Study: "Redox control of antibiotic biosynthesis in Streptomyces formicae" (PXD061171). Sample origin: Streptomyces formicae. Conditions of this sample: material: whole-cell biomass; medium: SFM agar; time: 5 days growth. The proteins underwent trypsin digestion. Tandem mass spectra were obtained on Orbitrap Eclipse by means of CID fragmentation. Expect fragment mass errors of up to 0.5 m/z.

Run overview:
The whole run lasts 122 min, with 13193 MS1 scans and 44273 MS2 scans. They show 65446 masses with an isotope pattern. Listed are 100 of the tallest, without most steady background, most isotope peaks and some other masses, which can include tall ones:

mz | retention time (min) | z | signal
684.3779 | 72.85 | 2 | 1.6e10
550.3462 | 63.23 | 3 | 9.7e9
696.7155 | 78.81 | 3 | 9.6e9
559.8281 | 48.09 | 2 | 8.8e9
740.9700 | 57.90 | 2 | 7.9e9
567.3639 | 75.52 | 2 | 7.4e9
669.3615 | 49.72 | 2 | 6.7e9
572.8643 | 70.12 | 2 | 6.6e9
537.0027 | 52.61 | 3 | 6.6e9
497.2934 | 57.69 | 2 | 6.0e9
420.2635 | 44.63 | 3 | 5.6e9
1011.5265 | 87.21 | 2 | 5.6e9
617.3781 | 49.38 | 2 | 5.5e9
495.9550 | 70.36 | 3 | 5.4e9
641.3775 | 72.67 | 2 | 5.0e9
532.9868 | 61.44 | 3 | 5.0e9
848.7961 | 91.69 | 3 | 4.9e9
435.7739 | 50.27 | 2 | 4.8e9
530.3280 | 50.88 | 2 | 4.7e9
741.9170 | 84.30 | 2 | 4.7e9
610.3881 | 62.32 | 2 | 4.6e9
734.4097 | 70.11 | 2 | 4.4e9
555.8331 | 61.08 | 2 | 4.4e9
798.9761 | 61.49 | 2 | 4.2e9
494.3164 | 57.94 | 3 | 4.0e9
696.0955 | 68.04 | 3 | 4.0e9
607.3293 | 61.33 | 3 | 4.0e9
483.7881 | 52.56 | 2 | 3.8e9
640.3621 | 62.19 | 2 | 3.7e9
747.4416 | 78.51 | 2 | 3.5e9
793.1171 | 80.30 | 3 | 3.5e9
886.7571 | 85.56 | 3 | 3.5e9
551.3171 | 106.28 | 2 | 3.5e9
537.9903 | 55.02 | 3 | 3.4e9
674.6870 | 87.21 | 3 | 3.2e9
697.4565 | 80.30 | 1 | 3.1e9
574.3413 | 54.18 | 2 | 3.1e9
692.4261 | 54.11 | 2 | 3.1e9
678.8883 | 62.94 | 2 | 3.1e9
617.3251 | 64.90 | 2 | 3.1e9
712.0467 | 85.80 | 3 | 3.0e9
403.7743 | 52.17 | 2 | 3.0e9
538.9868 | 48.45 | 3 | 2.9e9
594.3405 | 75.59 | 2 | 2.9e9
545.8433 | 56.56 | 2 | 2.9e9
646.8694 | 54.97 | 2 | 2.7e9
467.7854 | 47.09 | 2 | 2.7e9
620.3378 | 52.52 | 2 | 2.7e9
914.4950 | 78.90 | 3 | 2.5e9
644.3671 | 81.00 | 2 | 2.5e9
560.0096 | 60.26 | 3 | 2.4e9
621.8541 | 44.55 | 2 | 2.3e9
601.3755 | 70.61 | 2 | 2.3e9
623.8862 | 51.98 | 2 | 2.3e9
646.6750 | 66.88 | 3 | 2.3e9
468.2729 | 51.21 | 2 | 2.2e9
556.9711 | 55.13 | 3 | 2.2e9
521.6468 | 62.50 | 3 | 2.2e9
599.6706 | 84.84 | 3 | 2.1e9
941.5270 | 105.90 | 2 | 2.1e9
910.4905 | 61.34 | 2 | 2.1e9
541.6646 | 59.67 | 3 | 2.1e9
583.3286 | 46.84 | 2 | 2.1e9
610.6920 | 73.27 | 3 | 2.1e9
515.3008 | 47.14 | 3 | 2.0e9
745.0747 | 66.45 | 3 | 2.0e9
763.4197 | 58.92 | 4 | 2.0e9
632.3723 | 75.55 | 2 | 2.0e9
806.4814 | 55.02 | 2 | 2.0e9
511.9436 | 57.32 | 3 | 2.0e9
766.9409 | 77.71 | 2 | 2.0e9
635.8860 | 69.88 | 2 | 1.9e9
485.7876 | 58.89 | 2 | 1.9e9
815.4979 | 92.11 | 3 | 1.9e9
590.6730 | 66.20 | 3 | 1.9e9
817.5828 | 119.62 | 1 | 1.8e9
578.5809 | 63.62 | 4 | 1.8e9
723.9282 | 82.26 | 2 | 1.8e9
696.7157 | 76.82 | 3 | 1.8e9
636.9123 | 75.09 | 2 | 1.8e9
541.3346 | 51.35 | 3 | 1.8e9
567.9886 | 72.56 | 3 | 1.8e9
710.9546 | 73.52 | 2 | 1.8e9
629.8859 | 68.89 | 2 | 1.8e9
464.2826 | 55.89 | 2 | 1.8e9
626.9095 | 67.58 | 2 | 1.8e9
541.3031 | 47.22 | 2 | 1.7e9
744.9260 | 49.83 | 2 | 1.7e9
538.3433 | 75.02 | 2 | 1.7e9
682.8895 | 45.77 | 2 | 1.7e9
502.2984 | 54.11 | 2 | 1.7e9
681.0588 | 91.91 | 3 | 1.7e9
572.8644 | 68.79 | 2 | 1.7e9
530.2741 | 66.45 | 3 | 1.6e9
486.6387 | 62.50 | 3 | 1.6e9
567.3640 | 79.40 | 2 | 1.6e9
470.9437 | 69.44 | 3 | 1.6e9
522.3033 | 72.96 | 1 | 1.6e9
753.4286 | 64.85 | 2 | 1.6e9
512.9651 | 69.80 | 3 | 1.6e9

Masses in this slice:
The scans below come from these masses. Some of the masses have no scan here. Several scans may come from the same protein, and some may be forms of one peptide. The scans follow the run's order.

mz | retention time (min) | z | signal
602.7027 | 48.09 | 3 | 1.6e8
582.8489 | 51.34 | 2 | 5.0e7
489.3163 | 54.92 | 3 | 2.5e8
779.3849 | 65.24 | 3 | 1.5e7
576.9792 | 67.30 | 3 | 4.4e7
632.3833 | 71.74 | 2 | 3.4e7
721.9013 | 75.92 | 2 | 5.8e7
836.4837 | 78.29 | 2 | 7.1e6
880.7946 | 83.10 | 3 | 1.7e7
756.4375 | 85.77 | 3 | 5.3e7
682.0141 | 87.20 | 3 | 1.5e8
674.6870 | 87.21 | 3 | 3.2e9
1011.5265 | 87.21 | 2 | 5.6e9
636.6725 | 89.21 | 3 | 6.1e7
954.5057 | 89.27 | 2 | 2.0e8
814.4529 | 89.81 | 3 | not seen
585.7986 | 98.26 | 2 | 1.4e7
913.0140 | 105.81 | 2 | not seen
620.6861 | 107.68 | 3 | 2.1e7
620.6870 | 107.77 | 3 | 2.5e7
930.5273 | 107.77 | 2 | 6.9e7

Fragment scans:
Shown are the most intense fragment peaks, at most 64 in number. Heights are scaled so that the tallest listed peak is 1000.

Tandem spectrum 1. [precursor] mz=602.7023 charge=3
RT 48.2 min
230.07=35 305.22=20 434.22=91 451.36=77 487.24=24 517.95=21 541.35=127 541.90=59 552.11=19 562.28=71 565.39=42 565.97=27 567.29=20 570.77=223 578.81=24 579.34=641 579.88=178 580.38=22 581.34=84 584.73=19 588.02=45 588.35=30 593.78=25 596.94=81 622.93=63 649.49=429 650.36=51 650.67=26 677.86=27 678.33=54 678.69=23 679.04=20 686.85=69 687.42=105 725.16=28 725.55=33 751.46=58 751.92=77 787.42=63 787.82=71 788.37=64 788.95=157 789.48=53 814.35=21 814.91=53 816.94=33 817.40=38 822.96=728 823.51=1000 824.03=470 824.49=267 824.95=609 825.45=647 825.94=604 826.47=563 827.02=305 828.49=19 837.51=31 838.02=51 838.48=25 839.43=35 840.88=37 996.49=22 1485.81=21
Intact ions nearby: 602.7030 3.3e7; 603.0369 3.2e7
What each peak is:
451.36 y1 +K[+304.2071]
649.49 y3 +PT
541.35 y4++ +K[+304.2071]
622.93 y5++ +Y
687.42 y6++ +Q
434.22 b1 +[+304.2071]-E
562.28 b2 +Q
725.55 b3 +Y
579.34 b4++ +K[+304.2071]
570.77 b4-H2O++ or b4-NH3++
596.94 precursor-H2O+++
650.36 y3 M+1
Possible sequences:
  [+304.2071]-EQYK[+304.2071]PTK[+304.2071]: very high, 99%
Protein: Aminopeptidase Y (Arg, Lys, Leu preference) (KY5_4733c, A0A291QDH2)

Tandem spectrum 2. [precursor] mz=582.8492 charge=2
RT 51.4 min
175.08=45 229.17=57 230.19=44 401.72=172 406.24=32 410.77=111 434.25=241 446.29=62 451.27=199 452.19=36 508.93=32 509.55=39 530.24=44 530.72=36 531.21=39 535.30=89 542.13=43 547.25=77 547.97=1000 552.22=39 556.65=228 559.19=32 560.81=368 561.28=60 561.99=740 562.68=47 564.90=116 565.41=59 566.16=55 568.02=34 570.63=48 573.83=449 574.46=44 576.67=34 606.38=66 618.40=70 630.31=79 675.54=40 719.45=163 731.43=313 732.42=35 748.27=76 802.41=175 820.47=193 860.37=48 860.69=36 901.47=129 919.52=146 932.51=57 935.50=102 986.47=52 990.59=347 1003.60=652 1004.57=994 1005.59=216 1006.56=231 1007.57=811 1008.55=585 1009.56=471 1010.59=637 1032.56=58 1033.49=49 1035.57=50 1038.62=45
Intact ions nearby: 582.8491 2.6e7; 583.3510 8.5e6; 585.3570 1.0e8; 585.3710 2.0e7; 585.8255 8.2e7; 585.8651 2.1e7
What each peak is:
175.08 y1 +R
446.29 y4 +TVA
630.31 y6 +AL
731.43 y7 +T
434.25 b1 +[+304.2071]-E
535.30 b2 +T
606.38 b3 +A
719.45 b4 +L
820.47 b5 +T
919.52 b6 +V
990.59 b7 +A
229.17 y2-NH3
802.41 b5-H2O
901.47 b6-H2O
406.24 a1
573.83 precursor-H2O++
732.42 y7 M+1
Possible sequences:
  [+304.2071]-ETALTVAR: very high, 99%
Protein: Aminopeptidase Y (Arg, Lys, Leu preference) (KY5_4733c, A0A291QDH2)

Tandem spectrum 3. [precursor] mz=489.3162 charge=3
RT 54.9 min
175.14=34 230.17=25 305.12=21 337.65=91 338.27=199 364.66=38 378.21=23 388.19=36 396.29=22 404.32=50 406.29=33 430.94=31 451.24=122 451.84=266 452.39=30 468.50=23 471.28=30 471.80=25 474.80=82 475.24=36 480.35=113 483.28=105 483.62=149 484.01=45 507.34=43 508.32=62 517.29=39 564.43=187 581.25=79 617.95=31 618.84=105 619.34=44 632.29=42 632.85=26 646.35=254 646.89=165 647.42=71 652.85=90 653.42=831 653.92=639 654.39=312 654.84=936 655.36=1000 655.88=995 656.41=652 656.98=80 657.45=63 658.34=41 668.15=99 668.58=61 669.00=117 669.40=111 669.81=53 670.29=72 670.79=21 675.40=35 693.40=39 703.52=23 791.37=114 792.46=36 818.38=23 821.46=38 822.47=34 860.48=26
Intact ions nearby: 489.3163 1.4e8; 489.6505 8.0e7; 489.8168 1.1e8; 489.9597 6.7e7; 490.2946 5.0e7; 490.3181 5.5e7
What each peak is:
451.24 y1 +K[+304.2071]
564.43 y2 +L
693.40 y3 +E
474.80 y5++ +RV
404.32 b1 +[+304.2071]-V
337.65 b3++ +NR
451.84 b5++ +VE
508.32 b6++ +L
675.40 y3-H2O
646.35 a3
483.62 precursor-H2O+++
Possible sequences:
  [+304.2071]-VNRVELK[+304.2071]: very high, 99%
Protein: SPFH/Band 7/PHB domain protein (J4032_25025, A0ABY3WUT0)

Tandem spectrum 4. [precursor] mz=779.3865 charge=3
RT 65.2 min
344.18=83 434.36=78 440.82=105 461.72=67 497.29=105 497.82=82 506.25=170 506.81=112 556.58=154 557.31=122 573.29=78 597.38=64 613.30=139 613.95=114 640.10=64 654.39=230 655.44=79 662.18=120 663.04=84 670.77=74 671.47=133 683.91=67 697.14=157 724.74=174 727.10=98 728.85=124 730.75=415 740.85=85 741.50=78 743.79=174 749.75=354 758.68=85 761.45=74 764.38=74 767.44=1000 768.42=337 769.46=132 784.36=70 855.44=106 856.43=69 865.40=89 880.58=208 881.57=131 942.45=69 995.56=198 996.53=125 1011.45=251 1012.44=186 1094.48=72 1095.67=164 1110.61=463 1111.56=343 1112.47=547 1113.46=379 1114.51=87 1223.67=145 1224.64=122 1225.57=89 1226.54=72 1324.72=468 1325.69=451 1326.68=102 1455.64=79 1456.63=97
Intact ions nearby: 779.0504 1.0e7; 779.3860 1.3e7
What each peak is:
767.44 y7
880.58 y8 +L
440.82 y8++
497.82 y9++ +N
662.18 y12++ +NDV
557.31 b6
654.39 b7 +P
1456.63 b15
728.85 b15++
1110.61 b12-H2O
1324.72 b14-H2O
613.30 y18+++ or b13-H2O++
655.44 b7 M+1
768.42 y7 M+1
881.57 y8 M+1
1111.56 b12-H2O M+1
1325.69 b14-H2O M+1
Possible sequences:
  EAGIEGPAFAANDVNLAALAEHR: low, 60%
Protein: Putative ROK-family transcriptional regulator (KY5_0858c, A0A291Q308), if the peptide is right

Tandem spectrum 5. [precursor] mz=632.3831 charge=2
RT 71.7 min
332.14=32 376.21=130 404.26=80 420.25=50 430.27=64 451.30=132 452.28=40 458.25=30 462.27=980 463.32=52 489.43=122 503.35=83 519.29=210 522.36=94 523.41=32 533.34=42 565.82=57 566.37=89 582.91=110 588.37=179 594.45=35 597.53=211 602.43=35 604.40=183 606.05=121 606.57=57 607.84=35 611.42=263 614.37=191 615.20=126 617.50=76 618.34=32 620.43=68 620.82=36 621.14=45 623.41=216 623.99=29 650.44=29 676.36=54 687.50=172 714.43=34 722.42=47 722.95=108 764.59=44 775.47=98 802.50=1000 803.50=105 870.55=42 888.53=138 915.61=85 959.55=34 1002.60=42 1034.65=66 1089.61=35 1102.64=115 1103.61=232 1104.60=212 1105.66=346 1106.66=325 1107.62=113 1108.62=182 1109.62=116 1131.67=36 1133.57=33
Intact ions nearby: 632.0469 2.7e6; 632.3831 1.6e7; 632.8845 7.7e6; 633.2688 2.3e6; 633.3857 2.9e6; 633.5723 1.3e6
What each peak is:
462.27 y4
676.36 y6 +VD
775.47 y7 +V
888.53 y8 +L
376.21 b1 +[+304.2071]-A
489.43 b2 +L
588.37 b3 +V
687.50 b4 +V
802.50 b5 +D
915.61 b6 +L
1002.60 b7 +S
1089.61 b8 +S
332.14 y3-NH3
870.55 y8-H2O
623.41 precursor-H2O++
463.32 y4 M+1
803.50 b5 M+1
Possible sequences:
  [+304.2071]-ALVVDLSSR: very high, 99%
Protein: Tat pathway signal sequence domain protein (KY5_6312, A0A291QHP4)

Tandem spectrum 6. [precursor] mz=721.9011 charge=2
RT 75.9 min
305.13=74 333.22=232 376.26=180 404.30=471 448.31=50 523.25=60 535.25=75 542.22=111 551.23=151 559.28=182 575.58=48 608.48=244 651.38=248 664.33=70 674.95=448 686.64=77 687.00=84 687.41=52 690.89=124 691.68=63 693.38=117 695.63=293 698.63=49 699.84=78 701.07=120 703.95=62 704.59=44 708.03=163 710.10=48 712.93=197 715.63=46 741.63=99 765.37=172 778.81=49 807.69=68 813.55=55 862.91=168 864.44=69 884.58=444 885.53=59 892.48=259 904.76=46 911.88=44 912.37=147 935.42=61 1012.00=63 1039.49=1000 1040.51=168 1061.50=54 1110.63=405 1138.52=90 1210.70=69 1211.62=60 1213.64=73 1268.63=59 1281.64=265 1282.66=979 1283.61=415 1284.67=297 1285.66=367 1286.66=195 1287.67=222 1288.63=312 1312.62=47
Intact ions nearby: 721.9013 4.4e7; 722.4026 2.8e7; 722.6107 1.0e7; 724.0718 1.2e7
What each peak is:
333.22 y3 +GTR
559.28 y5 +PE
892.48 y8 +GIY
1039.49 y9 +F
404.30 b1 +[+304.2071]-V
551.23 b2 +F
608.48 b3 +G
884.58 b5 +IY
1110.63 b7 +PE
1268.63 b9 +GT
542.22 y5-NH3
376.26 a1
523.25 a2
693.38 a4
712.93 precursor-H2O++
885.53 b5 M+1
1040.51 y9 M+1
Possible sequences:
  [+304.2071]-VFGIYPEGTR: moderate, 80%
Protein: 1-acyl-sn-glycerol-3-phosphate acyltransferase (J4032_23605, A0ABY3WN49), if the peptide is right

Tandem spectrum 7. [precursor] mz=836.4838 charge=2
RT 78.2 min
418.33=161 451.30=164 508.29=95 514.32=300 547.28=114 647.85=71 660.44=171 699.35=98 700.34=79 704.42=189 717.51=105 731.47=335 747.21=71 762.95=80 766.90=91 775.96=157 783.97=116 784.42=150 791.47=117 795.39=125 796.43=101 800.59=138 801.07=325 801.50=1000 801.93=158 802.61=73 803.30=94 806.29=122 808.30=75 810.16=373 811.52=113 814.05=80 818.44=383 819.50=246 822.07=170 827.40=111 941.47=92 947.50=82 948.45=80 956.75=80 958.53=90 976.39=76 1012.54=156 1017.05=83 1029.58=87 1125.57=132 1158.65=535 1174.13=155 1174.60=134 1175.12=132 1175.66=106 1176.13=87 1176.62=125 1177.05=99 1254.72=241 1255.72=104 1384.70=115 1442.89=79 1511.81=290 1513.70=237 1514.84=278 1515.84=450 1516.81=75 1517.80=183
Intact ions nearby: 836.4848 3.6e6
What each peak is:
514.32 y4
941.47 y8
1012.54 y9 +A
1125.57 y10 +L
1254.72 y11 +E
418.33 b1 +[+304.2071]-L
547.28 b2 +E
660.44 b3 +L
731.47 b4 +A
958.53 b6 +VQ
1029.58 b7 +A
1158.65 b8 +E
1384.70 b10 +PE
827.40 precursor-H2O++
Possible sequences:
  [+304.2071]-LELAVQAEPELR: very high, 99%
Protein: BldA-regulated nucleotide binding protein (KY5_6094, A0A291QHN2)

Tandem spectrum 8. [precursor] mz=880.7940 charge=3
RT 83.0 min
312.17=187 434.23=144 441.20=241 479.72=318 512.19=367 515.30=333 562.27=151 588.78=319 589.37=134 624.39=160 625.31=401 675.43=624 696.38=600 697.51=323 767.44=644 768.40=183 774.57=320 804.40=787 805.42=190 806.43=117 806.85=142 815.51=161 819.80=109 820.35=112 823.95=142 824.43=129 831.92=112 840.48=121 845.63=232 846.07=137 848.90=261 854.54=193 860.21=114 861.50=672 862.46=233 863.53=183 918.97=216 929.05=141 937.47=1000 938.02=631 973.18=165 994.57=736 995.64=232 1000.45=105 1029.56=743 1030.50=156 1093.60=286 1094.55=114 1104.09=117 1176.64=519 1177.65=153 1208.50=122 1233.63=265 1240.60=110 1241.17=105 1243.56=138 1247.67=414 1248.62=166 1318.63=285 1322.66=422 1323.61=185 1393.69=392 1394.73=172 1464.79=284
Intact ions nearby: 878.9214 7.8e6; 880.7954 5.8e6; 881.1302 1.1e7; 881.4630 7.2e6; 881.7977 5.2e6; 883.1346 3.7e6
What each peak is:
312.17 y2 +HR
441.20 y3 +E
512.19 y4 +A
625.31 y5 +L
696.38 y6 +A
767.44 y7 +A
994.57 y9 +NL
1093.60 y10 +V
1208.50 y11 +D
1322.66 y12 +N
1393.69 y13 +A
1464.79 y14 +A
806.85 y15++ +F
918.97 y18++ +GPA
1104.09 y22++
434.23 b1 +[+304.2071]-E
562.27 b3 +AG
675.43 b4 +I
804.40 b5 +E
861.50 b6 +G
1029.56 b8 +PA
515.30 b8++
1176.64 b9 +F
1247.67 b10 +A
624.39 b10++
1318.63 b11 +A
774.57 b13++ +ND
823.95 b14++ +V
937.47 b16++ +NL
973.18 b17++ +A
1233.63 b22++
768.40 y7 M+1
805.42 b5 M+1
995.64 y9 M+1
1030.50 b8 M+1
1094.55 y10 M+1
1177.65 b9 M+1
1248.62 b10 M+1
1323.61 y12 M+1
1394.73 y13 M+1
Possible sequences:
  [+304.2071]-EAGIEGPAFAANDVNLAALAEHR: very high, 99%
Protein: Putative ROK-family transcriptional regulator (KY5_0858c, A0A291Q308)

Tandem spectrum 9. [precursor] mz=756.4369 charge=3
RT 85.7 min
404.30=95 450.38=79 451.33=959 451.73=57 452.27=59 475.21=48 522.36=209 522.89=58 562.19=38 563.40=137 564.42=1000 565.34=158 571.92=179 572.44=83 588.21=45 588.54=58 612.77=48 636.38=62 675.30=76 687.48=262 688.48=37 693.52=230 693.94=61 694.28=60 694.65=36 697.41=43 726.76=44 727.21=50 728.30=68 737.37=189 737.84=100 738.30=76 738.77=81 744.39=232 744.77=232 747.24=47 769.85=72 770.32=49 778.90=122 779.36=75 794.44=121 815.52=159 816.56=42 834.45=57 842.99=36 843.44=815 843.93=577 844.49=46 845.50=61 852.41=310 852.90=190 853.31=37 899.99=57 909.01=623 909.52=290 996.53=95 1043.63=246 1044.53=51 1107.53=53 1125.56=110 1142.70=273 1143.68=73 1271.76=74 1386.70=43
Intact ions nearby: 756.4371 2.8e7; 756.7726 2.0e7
What each peak is:
451.33 y1 +K[+304.2071]
564.42 y2 +L
693.52 y3 +E
794.44 y4 +T
996.53 y6 +DS
1125.56 y7 +E
563.40 y7++
612.77 y8++ +V
404.30 b1 +[+304.2071]-V
475.21 b2 +A
588.54 b3 +L
687.48 b4 +V
815.52 b5 +Q
1043.63 b7 +N[+0.9840]L
522.36 b7++
1142.70 b8 +V
571.92 b8++
1271.76 b9 +E
636.38 b9++
1386.70 b10 +D
693.94 b10++
737.37 b11++ +S
852.41 b13++ +TE
909.01 b14++ +L
1107.53 y7-H2O
778.90 b12-H2O++
843.44 b13-H2O++
899.99 b14-H2O++
565.34 y2 M+1
688.48 b4 M+1
816.56 b5 M+1
1044.53 b7 M+1
1143.68 b8 M+1
Possible sequences:
  [+304.2071]-VALVQN[+0.9840]LVEDSTELK[+304.2071]: high, 85%
  [+304.2071]-VALVQ[+0.9840]NLVEDSTELK[+304.2071]: very low, 10%
Protein: O-methyltransferase (KY5_6672c, A0A291QIR9)

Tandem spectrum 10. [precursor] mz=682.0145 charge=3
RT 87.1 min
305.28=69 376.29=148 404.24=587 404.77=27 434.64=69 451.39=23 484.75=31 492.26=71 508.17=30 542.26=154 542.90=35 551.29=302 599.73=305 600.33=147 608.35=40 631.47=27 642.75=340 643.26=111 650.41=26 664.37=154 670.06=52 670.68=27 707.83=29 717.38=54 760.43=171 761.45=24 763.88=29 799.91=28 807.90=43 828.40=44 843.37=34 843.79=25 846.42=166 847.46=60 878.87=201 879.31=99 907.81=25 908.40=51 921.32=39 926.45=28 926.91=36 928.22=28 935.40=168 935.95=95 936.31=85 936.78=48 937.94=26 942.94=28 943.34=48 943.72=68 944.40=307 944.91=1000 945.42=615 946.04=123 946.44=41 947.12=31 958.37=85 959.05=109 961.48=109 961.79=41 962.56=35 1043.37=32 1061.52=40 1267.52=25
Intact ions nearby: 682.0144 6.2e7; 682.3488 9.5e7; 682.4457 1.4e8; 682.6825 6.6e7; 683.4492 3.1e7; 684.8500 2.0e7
What each peak is:
717.38 y7
846.42 y8 +E
961.48 y9 +D
642.75 y11++ +WD[+21.9819]
763.88 y13++ +LE
631.47 b3 +[+304.2071]-NVL
760.43 b4 +E
542.26 b6++ +WD[+21.9819]
599.73 b7++ +D
664.37 b8++ +E
807.90 b11++ +SSL
843.37 b12++ +A
878.87 b13++ +A
935.40 b14++ +L
761.45 b4 M+1
847.46 y8 M+1
Possible sequences:
  [+304.2071]-NVLEWDDESSLAALR with a sodium ion in place of a proton (+21.982 Da); the site is not settled: low, 40%
Protein: O-methyltransferase (KY5_6672c, A0A291QIR9), if the peptide is right

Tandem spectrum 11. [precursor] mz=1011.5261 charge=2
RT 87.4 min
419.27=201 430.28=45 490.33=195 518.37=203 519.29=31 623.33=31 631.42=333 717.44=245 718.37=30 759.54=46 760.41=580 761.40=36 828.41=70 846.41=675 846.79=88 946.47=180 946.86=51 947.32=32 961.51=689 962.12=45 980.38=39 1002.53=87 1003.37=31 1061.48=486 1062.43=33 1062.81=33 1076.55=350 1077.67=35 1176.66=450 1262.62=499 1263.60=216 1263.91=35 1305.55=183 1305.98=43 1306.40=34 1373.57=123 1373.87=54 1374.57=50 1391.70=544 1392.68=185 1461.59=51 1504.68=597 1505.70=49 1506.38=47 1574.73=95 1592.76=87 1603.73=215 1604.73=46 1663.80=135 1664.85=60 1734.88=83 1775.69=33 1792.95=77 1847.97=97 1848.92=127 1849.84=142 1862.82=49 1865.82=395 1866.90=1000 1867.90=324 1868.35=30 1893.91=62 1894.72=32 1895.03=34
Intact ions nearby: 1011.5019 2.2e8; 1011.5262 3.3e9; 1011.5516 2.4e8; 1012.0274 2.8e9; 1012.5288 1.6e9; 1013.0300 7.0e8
What each peak is:
430.28 y4
717.44 y7 +SSL
846.41 y8 +E
961.51 y9 +D
1076.55 y10 +D
1262.62 y11 +W
1391.70 y12 +E
1504.68 y13 +L
1603.73 y14 +V
419.27 b1 +[+304.2071]-N
518.37 b2 +V
631.42 b3 +L
760.41 b4 +E
946.47 b5 +W
1061.48 b6 +D
1176.66 b7 +D
1305.55 b8 +E
1392.68 b9 +S
1592.76 b11 +SL
1663.80 b12 +A
1734.88 b13 +A
1847.97 b14 +L
828.41 y8-H2O
1373.57 y12-H2O
1461.59 b10-H2O
1574.73 b11-H2O
490.33 a2
1002.53 precursor-H2O++
519.29 b2 M+1
718.37 y7 M+1
761.40 b4 M+1
1062.43 b6 M+1
1077.67 y10 M+1
1263.60 y11 M+1
1505.70 y13 M+1
1604.73 y14 M+1
1664.85 b12 M+1
1848.92 b14 M+1
Possible sequences:
  [+304.2071]-NVLEWDDESSLAALR: very high, 99%
Protein: O-methyltransferase (KY5_6672c, A0A291QIR9)

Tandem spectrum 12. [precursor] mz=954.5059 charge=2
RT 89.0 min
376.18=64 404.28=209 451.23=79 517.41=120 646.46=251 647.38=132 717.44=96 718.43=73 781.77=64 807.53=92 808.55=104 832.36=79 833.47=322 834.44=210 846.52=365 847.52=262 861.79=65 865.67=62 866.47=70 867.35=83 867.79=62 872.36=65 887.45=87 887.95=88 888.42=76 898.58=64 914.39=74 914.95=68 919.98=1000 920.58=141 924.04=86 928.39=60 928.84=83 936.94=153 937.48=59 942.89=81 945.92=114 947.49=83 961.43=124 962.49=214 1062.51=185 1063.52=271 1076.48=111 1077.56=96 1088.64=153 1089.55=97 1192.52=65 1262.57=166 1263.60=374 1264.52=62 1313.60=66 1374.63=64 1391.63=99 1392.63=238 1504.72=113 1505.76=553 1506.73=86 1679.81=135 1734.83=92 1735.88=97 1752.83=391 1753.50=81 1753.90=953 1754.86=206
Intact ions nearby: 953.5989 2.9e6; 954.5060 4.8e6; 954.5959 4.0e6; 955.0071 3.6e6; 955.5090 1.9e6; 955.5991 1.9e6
Relative to scan 11, this peptide measures about 114.04 Da lighter. Recurring here: that scan's y7, y8, y9, y10, y11, y12 and y13. Moved by the same mass: scan 11's b2 to 404.28 (b1 here), b3 to 517.41 (b2 here), b4 to 646.46 (b3 here), b5 to 832.36 (b4 here), b6 to 947.49 (b5 here).
What each peak is:
717.44 y7
846.52 y8 +E
961.43 y9 +D
1076.48 y10 +D
1262.57 y11 +W
1391.63 y12 +E
1504.72 y13 +L
404.28 b1 +[+304.2071]-V
517.41 b2 +L
646.46 b3 +E
832.36 b4 +W
947.49 b5 +D
1062.51 b6 +D
1374.63 y12-NH3
376.18 a1
647.38 b3 M+1
1077.56 y10 M+1
Possible sequences:
  [+304.2071]-VLEWDDESSLAALR: very high, 99%
Protein: O-methyltransferase (KY5_6672c, A0A291QIR9)

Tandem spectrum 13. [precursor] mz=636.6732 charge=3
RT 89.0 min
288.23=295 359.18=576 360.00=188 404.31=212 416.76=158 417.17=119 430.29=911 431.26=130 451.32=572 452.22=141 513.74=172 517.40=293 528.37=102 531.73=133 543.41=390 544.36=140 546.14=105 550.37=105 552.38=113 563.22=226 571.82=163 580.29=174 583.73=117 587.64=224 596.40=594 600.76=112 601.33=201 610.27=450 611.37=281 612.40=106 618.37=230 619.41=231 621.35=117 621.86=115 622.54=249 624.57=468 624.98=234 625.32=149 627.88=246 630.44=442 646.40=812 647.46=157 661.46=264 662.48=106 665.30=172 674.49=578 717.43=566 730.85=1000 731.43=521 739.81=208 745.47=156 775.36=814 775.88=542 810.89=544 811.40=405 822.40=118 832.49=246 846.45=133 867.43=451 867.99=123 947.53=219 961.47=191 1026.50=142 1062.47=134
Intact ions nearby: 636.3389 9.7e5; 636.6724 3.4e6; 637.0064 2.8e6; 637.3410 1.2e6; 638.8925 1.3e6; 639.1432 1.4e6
Same neutral mass as scan 12, in a different charge state and at about the same time. Recurring here: that scan's b2, b3, b4, b5, b6, y7, y8 and y9.
What each peak is:
288.23 y2 +LR
430.29 y4 +AA
543.41 y5 +L
630.44 y6 +S
717.43 y7 +S
846.45 y8 +E
961.47 y9 +D
404.31 b1 +[+304.2071]-V
517.40 b2 +L
646.40 b3 +E
832.49 b4 +W
947.53 b5 +D
1062.47 b6 +D
596.40 b7++ +E
739.81 b10++ +SSL
775.36 b11++ +A
810.89 b12++ +A
867.43 b13++ +L
674.49 b9-H2O++
730.85 b10-H2O++
618.37 a3
359.18 y3 or y7++
431.26 y4 M+1
544.36 y5 M+1
647.46 b3 M+1
Possible sequences:
  [+304.2071]-VLEWDDESSLAALR: very high, 99%
Protein: O-methyltransferase (KY5_6672c, A0A291QIR9)

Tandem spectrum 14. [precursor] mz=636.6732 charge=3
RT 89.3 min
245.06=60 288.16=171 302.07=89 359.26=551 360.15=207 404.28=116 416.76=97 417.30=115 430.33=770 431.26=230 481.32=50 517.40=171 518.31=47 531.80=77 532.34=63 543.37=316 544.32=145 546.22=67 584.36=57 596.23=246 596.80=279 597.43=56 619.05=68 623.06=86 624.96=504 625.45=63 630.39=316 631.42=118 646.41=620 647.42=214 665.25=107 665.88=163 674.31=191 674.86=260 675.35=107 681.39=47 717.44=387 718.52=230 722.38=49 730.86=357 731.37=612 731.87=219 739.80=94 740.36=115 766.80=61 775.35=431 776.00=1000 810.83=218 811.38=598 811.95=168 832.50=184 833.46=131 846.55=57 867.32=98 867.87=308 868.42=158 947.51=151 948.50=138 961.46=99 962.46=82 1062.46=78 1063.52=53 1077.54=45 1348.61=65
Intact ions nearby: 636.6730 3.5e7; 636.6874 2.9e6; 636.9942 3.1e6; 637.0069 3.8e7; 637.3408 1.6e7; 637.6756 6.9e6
The same precursor as scan 13 and at about the same time. Shared peaks include that scan's b13++, y2, y4, y5, y6, y7, y8 and y9.
What each peak is:
288.16 y2 +LR
359.26 y3 +A
430.33 y4 +A
543.37 y5 +L
630.39 y6 +S
717.44 y7 +S
846.55 y8 +E
961.46 y9 +D
481.32 y9++
404.28 b1 +[+304.2071]-V
517.40 b2 +L
646.41 b3 +E
832.50 b4 +W
416.76 b4++
947.51 b5 +D
1062.46 b6 +D
531.80 b6++
596.23 b7++ +E
740.36 b10++ +SSL
775.35 b11++ +A
811.38 b12++ +A
867.87 b13++ +L
623.06 y11-H2O++
674.31 b9-H2O++
730.86 b10-H2O++
431.26 y4 M+1
518.31 b2 M+1
544.32 y5 M+1
631.42 y6 M+1
647.42 b3 M+1
718.52 y7 M+1
1063.52 b6 M+1
Possible sequences:
  [+304.2071]-VLEWDDESSLAALR: very high, 99%
Protein: O-methyltransferase (KY5_6672c, A0A291QIR9)

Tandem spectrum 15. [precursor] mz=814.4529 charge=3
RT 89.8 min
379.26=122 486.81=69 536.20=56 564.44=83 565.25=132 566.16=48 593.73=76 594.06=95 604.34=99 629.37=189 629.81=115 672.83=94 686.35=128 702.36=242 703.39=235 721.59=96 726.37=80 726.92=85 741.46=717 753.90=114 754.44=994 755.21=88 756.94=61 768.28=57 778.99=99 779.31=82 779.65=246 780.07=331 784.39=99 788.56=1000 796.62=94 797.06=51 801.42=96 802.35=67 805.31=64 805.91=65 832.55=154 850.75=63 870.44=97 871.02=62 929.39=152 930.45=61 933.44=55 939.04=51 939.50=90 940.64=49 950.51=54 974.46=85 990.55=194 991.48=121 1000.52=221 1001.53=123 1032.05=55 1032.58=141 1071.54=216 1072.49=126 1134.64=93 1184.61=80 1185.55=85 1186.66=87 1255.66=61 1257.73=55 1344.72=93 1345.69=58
What each peak is:
379.26 y3 +GFR
565.25 y5 +AD
702.36 y6 +H
801.42 y7 +V
929.39 y8 +Q
1000.52 y9 +A
1071.54 y10 +A
536.20 y10++
1184.61 y11 +L
1255.66 y12 +A
726.37 y14++ +PV
754.44 y15++ +G
805.91 y16++ +T
604.34 b3 +[+304.2071]-LSV
832.55 b5 +VE
933.44 b6 +T
990.55 b7 +G
1186.66 b9 +PV
1257.73 b10 +A
629.37 b10++
721.59 b12++ +LA
756.94 b13++ +A
939.50 b16++ +QVH
974.46 b17++ +A
1032.05 b18++ +D
784.39 y7-NH3
870.44 b15++ or y17++
566.16 y5 M+1
930.45 y8 M+1
991.48 b7 M+1
1001.53 y9 M+1
1072.49 y10 M+1
Possible sequences:
  [+304.2071]-LSVVETGPVALAAQVHADGFR: very high, 99%
Protein: Putative ROK-family transcriptional regulator (KY5_0858c, A0A291Q308)

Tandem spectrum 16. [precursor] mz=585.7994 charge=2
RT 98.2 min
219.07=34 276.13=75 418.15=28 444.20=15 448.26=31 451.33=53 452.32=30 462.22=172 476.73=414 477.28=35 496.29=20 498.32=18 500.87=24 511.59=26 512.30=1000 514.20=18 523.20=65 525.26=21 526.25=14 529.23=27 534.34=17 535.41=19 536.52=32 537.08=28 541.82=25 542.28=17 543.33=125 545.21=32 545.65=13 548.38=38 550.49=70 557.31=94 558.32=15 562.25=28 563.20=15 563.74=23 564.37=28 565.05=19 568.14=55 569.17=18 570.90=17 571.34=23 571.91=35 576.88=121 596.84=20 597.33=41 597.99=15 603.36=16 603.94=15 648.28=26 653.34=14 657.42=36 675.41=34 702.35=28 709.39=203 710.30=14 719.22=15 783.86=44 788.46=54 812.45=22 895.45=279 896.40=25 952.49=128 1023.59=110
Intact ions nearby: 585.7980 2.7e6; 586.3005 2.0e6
What each peak is:
219.07 y2 +AE
276.13 y3 +G
462.22 y4 +W
648.28 y5 +W
452.32 b1 +[+304.2071]-F
523.20 b2 +A
709.39 b3 +W
895.45 b4 +W
952.49 b5 +G
1023.59 b6 +A
576.88 precursor-H2O++
710.30 b3 M+1
896.40 b4 M+1
Possible sequences:
  [+304.2071]-FAWWGAE: very high, 99%
Protein: Aminopeptidase Y (Arg, Lys, Leu preference) (KY5_4733c, A0A291QDH2)

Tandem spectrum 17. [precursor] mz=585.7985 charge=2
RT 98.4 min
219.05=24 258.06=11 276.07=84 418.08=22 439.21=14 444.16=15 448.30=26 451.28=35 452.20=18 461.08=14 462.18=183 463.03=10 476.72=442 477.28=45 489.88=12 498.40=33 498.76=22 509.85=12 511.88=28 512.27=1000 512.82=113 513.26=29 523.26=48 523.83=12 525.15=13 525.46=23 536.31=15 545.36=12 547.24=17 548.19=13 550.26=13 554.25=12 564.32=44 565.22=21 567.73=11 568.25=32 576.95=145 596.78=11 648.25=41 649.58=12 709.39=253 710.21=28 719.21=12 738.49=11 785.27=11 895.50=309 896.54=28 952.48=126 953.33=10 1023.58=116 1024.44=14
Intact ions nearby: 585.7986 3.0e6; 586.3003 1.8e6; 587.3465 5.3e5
Same precursor as scan 16 and at about the same time. The peaks in common include that scan's b3, b4, b5, b6, y2, y3, y4 and y5.
What each peak is:
219.05 y2 +AE
276.07 y3 +G
462.18 y4 +W
648.25 y5 +W
523.26 b2 +[+304.2071]-FA
709.39 b3 +W
895.50 b4 +W
952.48 b5 +G
1023.58 b6 +A
576.95 precursor-H2O++
463.03 y4 M+1
710.21 b3 M+1
896.54 b4 M+1
953.33 b5 M+1
1024.44 b6 M+1
Possible sequences:
  [+304.2071]-FAWWGAE: very high, 99%
Protein: Aminopeptidase Y (Arg, Lys, Leu preference) (KY5_4733c, A0A291QDH2)

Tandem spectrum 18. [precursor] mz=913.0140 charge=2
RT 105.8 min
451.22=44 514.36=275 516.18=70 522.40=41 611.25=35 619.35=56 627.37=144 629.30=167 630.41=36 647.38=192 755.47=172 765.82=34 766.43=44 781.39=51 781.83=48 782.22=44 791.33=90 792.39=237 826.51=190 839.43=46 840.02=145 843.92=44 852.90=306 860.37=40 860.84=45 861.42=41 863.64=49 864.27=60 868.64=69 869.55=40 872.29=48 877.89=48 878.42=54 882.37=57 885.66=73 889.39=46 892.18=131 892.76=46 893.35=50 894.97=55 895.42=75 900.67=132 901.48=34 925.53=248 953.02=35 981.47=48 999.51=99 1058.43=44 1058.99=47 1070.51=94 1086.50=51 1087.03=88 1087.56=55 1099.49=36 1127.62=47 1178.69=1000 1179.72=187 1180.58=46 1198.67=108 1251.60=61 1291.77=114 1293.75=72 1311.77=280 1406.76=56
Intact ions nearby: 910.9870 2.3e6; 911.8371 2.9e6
What each peak is:
514.36 y4
627.37 y5 +L
755.47 y7 +GA
826.51 y8 +A
925.53 y9 +V
1178.69 y12 +PGV
1291.77 y13 +L
1406.76 y14 +D
647.38 b6
999.51 b10
1070.51 b11 +A
1127.62 b12 +G
1198.67 b13 +A
1311.77 b14 +L
516.18 b5-H2O
629.30 b6-H2O
981.47 b10-H2O
1293.75 b14-H2O
619.35 a6
630.41 b6-H2O M+1
1179.72 y12 M+1
Possible sequences:
  GTLFDLPGVVAGALPELR: very high, 99%
Protein: O-methyltransferase (KY5_6672c, A0A291QIR9)

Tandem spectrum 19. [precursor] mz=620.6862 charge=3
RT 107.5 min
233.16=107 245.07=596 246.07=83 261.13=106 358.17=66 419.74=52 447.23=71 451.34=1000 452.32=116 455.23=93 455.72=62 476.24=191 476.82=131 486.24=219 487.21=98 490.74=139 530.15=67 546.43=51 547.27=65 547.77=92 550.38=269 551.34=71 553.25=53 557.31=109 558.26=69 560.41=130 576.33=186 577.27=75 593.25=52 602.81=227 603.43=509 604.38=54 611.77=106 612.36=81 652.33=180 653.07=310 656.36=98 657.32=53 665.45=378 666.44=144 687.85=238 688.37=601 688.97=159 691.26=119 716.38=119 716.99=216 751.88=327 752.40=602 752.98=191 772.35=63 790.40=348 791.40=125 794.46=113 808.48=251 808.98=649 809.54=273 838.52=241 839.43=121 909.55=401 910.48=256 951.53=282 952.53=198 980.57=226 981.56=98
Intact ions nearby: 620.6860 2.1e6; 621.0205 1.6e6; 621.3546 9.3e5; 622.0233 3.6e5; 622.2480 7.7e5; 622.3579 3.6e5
What each peak is:
245.07 y2 +PE
358.17 y3 +L
486.24 y5 +GA
557.31 y6 +A
656.36 y7 +V
909.55 y10 +PGV
576.33 b3 +[+304.2071]-GTL
838.52 b5 +FD
419.74 b5++
951.53 b6 +L
553.25 b8++ +PG
602.81 b9++ +V
652.33 b10++ +V
688.37 b11++ +A
716.38 b12++ +G
752.40 b13++ +A
808.48 b14++ +L
794.46 y9-H2O
577.27 b3 M+1
657.32 y7 M+1
839.43 b5 M+1
910.48 y10 M+1
952.53 b6 M+1
Possible sequences:
  [+304.2071]-GTLFDLPGVVAGALPE: high, 90%
Protein: O-methyltransferase (KY5_6672c, A0A291QIR9)

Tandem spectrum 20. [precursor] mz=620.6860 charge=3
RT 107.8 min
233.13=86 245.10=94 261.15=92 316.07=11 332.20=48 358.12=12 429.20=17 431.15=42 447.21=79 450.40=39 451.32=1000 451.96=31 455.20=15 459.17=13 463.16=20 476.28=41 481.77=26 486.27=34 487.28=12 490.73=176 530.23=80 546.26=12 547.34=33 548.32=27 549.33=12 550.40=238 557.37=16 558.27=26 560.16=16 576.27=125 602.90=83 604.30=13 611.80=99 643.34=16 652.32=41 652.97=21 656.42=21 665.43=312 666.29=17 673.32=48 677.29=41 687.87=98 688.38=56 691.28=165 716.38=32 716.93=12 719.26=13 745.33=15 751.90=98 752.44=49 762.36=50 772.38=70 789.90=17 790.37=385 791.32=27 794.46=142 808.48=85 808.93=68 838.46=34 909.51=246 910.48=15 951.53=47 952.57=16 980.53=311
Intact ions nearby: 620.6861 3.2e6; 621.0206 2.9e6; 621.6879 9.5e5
Same precursor as scan 19 and at about the same time. The peaks in common include that scan's b9++, b10++, b12++, b14++, y2, y5, y7 and y10.
What each peak is:
245.10 y2 +PE
486.27 y5 +GAL
656.42 y7 +VA
909.51 y10 +PGV
463.16 b2 +[+304.2071]-GT
576.27 b3 +L
838.46 b5 +FD
951.53 b6 +L
602.90 b9++ +PGV
652.32 b10++ +V
687.87 b11++ +A
716.38 b12++ +G
751.90 b13++ +A
808.48 b14++ +L
794.46 y9-H2O
558.27 b3-H2O
487.28 y5 M+1
910.48 y10 M+1
952.57 b6 M+1
Possible sequences:
  [+304.2071]-GTLFDLPGVVAGALPE: high, 90%
Protein: O-methyltransferase (KY5_6672c, A0A291QIR9)

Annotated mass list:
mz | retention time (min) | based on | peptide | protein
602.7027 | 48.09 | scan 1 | [+304.2071]-EQYK[+304.2071]PTK[+304.2071] | Aminopeptidase Y (Arg, Lys, Leu preference) (A0A291QDH2)
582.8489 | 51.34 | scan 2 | [+304.2071]-ETALTVAR | Aminopeptidase Y (Arg, Lys, Leu preference) (A0A291QDH2)
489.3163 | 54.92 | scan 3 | [+304.2071]-VNRVELK[+304.2071] | SPFH/Band 7/PHB domain protein (A0ABY3WUT0)
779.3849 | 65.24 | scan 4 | EAGIEGPAFAANDVNLAALAEHR (uncertain) | Putative ROK-family transcriptional regulator (A0A291Q308), if the peptide is right
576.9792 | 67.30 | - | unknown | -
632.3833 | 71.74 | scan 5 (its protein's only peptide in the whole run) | [+304.2071]-ALVVDLSSR | Tat pathway signal sequence domain protein (A0A291QHP4) (rests on one peptide)
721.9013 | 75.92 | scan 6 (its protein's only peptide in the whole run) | [+304.2071]-VFGIYPEGTR (uncertain) | 1-acyl-sn-glycerol-3-phosphate acyltransferase (A0ABY3WN49), if the peptide is right (rests on one peptide)
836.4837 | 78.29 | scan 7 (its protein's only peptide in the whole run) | [+304.2071]-LELAVQAEPELR | BldA-regulated nucleotide binding protein (A0A291QHN2) (rests on one peptide)
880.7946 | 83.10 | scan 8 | [+304.2071]-EAGIEGPAFAANDVNLAALAEHR | Putative ROK-family transcriptional regulator (A0A291Q308)
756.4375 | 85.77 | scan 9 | [+304.2071]-VALVQN[+0.9840]LVEDSTELK[+304.2071] (site uncertain) | O-methyltransferase (A0A291QIR9)
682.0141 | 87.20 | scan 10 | [+304.2071]-NVLEWDDESSLAALR + a sodium ion in place of a proton (+21.982 Da) (site open) (only a guess) | O-methyltransferase (A0A291QIR9), if the peptide is right
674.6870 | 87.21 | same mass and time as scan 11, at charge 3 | [+304.2071]-NVLEWDDESSLAALR | O-methyltransferase (A0A291QIR9)
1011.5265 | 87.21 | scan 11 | [+304.2071]-NVLEWDDESSLAALR | O-methyltransferase (A0A291QIR9)
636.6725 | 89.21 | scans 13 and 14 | [+304.2071]-VLEWDDESSLAALR | O-methyltransferase (A0A291QIR9)
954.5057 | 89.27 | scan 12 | [+304.2071]-VLEWDDESSLAALR | O-methyltransferase (A0A291QIR9)
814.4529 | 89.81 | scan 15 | [+304.2071]-LSVVETGPVALAAQVHADGFR | Putative ROK-family transcriptional regulator (A0A291Q308)
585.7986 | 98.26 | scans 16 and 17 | [+304.2071]-FAWWGAE | Aminopeptidase Y (Arg, Lys, Leu preference) (A0A291QDH2)
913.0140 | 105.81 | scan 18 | GTLFDLPGVVAGALPELR | O-methyltransferase (A0A291QIR9)
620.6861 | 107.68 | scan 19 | [+304.2071]-GTLFDLPGVVAGALPE | O-methyltransferase (A0A291QIR9)
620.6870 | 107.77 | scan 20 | [+304.2071]-GTLFDLPGVVAGALPE | O-methyltransferase (A0A291QIR9)
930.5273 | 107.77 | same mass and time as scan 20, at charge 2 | [+304.2071]-GTLFDLPGVVAGALPE | O-methyltransferase (A0A291QIR9)

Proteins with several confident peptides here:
- Scans 1, 2, 16 and 17: 3 peptides of Aminopeptidase Y (Arg, Lys, Leu preference) (KY5_4733c, A0A291QDH2). These scans cover residues 151-165 and 169-175 of its 321 residues.
- Scans 8 and 15: 2 peptides of Putative ROK-family transcriptional regulator (KY5_0858c, A0A291Q308). These scans cover residues 88-108 and 196-218 of its 410 residues. Scan 4 may belong here too.
- Scans 9, 11, 12, 13, 14, 18, 19 and 20: 5 peptides of O-methyltransferase (KY5_6672c, A0A291QIR9). These scans cover residues 203-220, 250-264 and 276-290 of its 342 residues. Scan 10 may belong here too.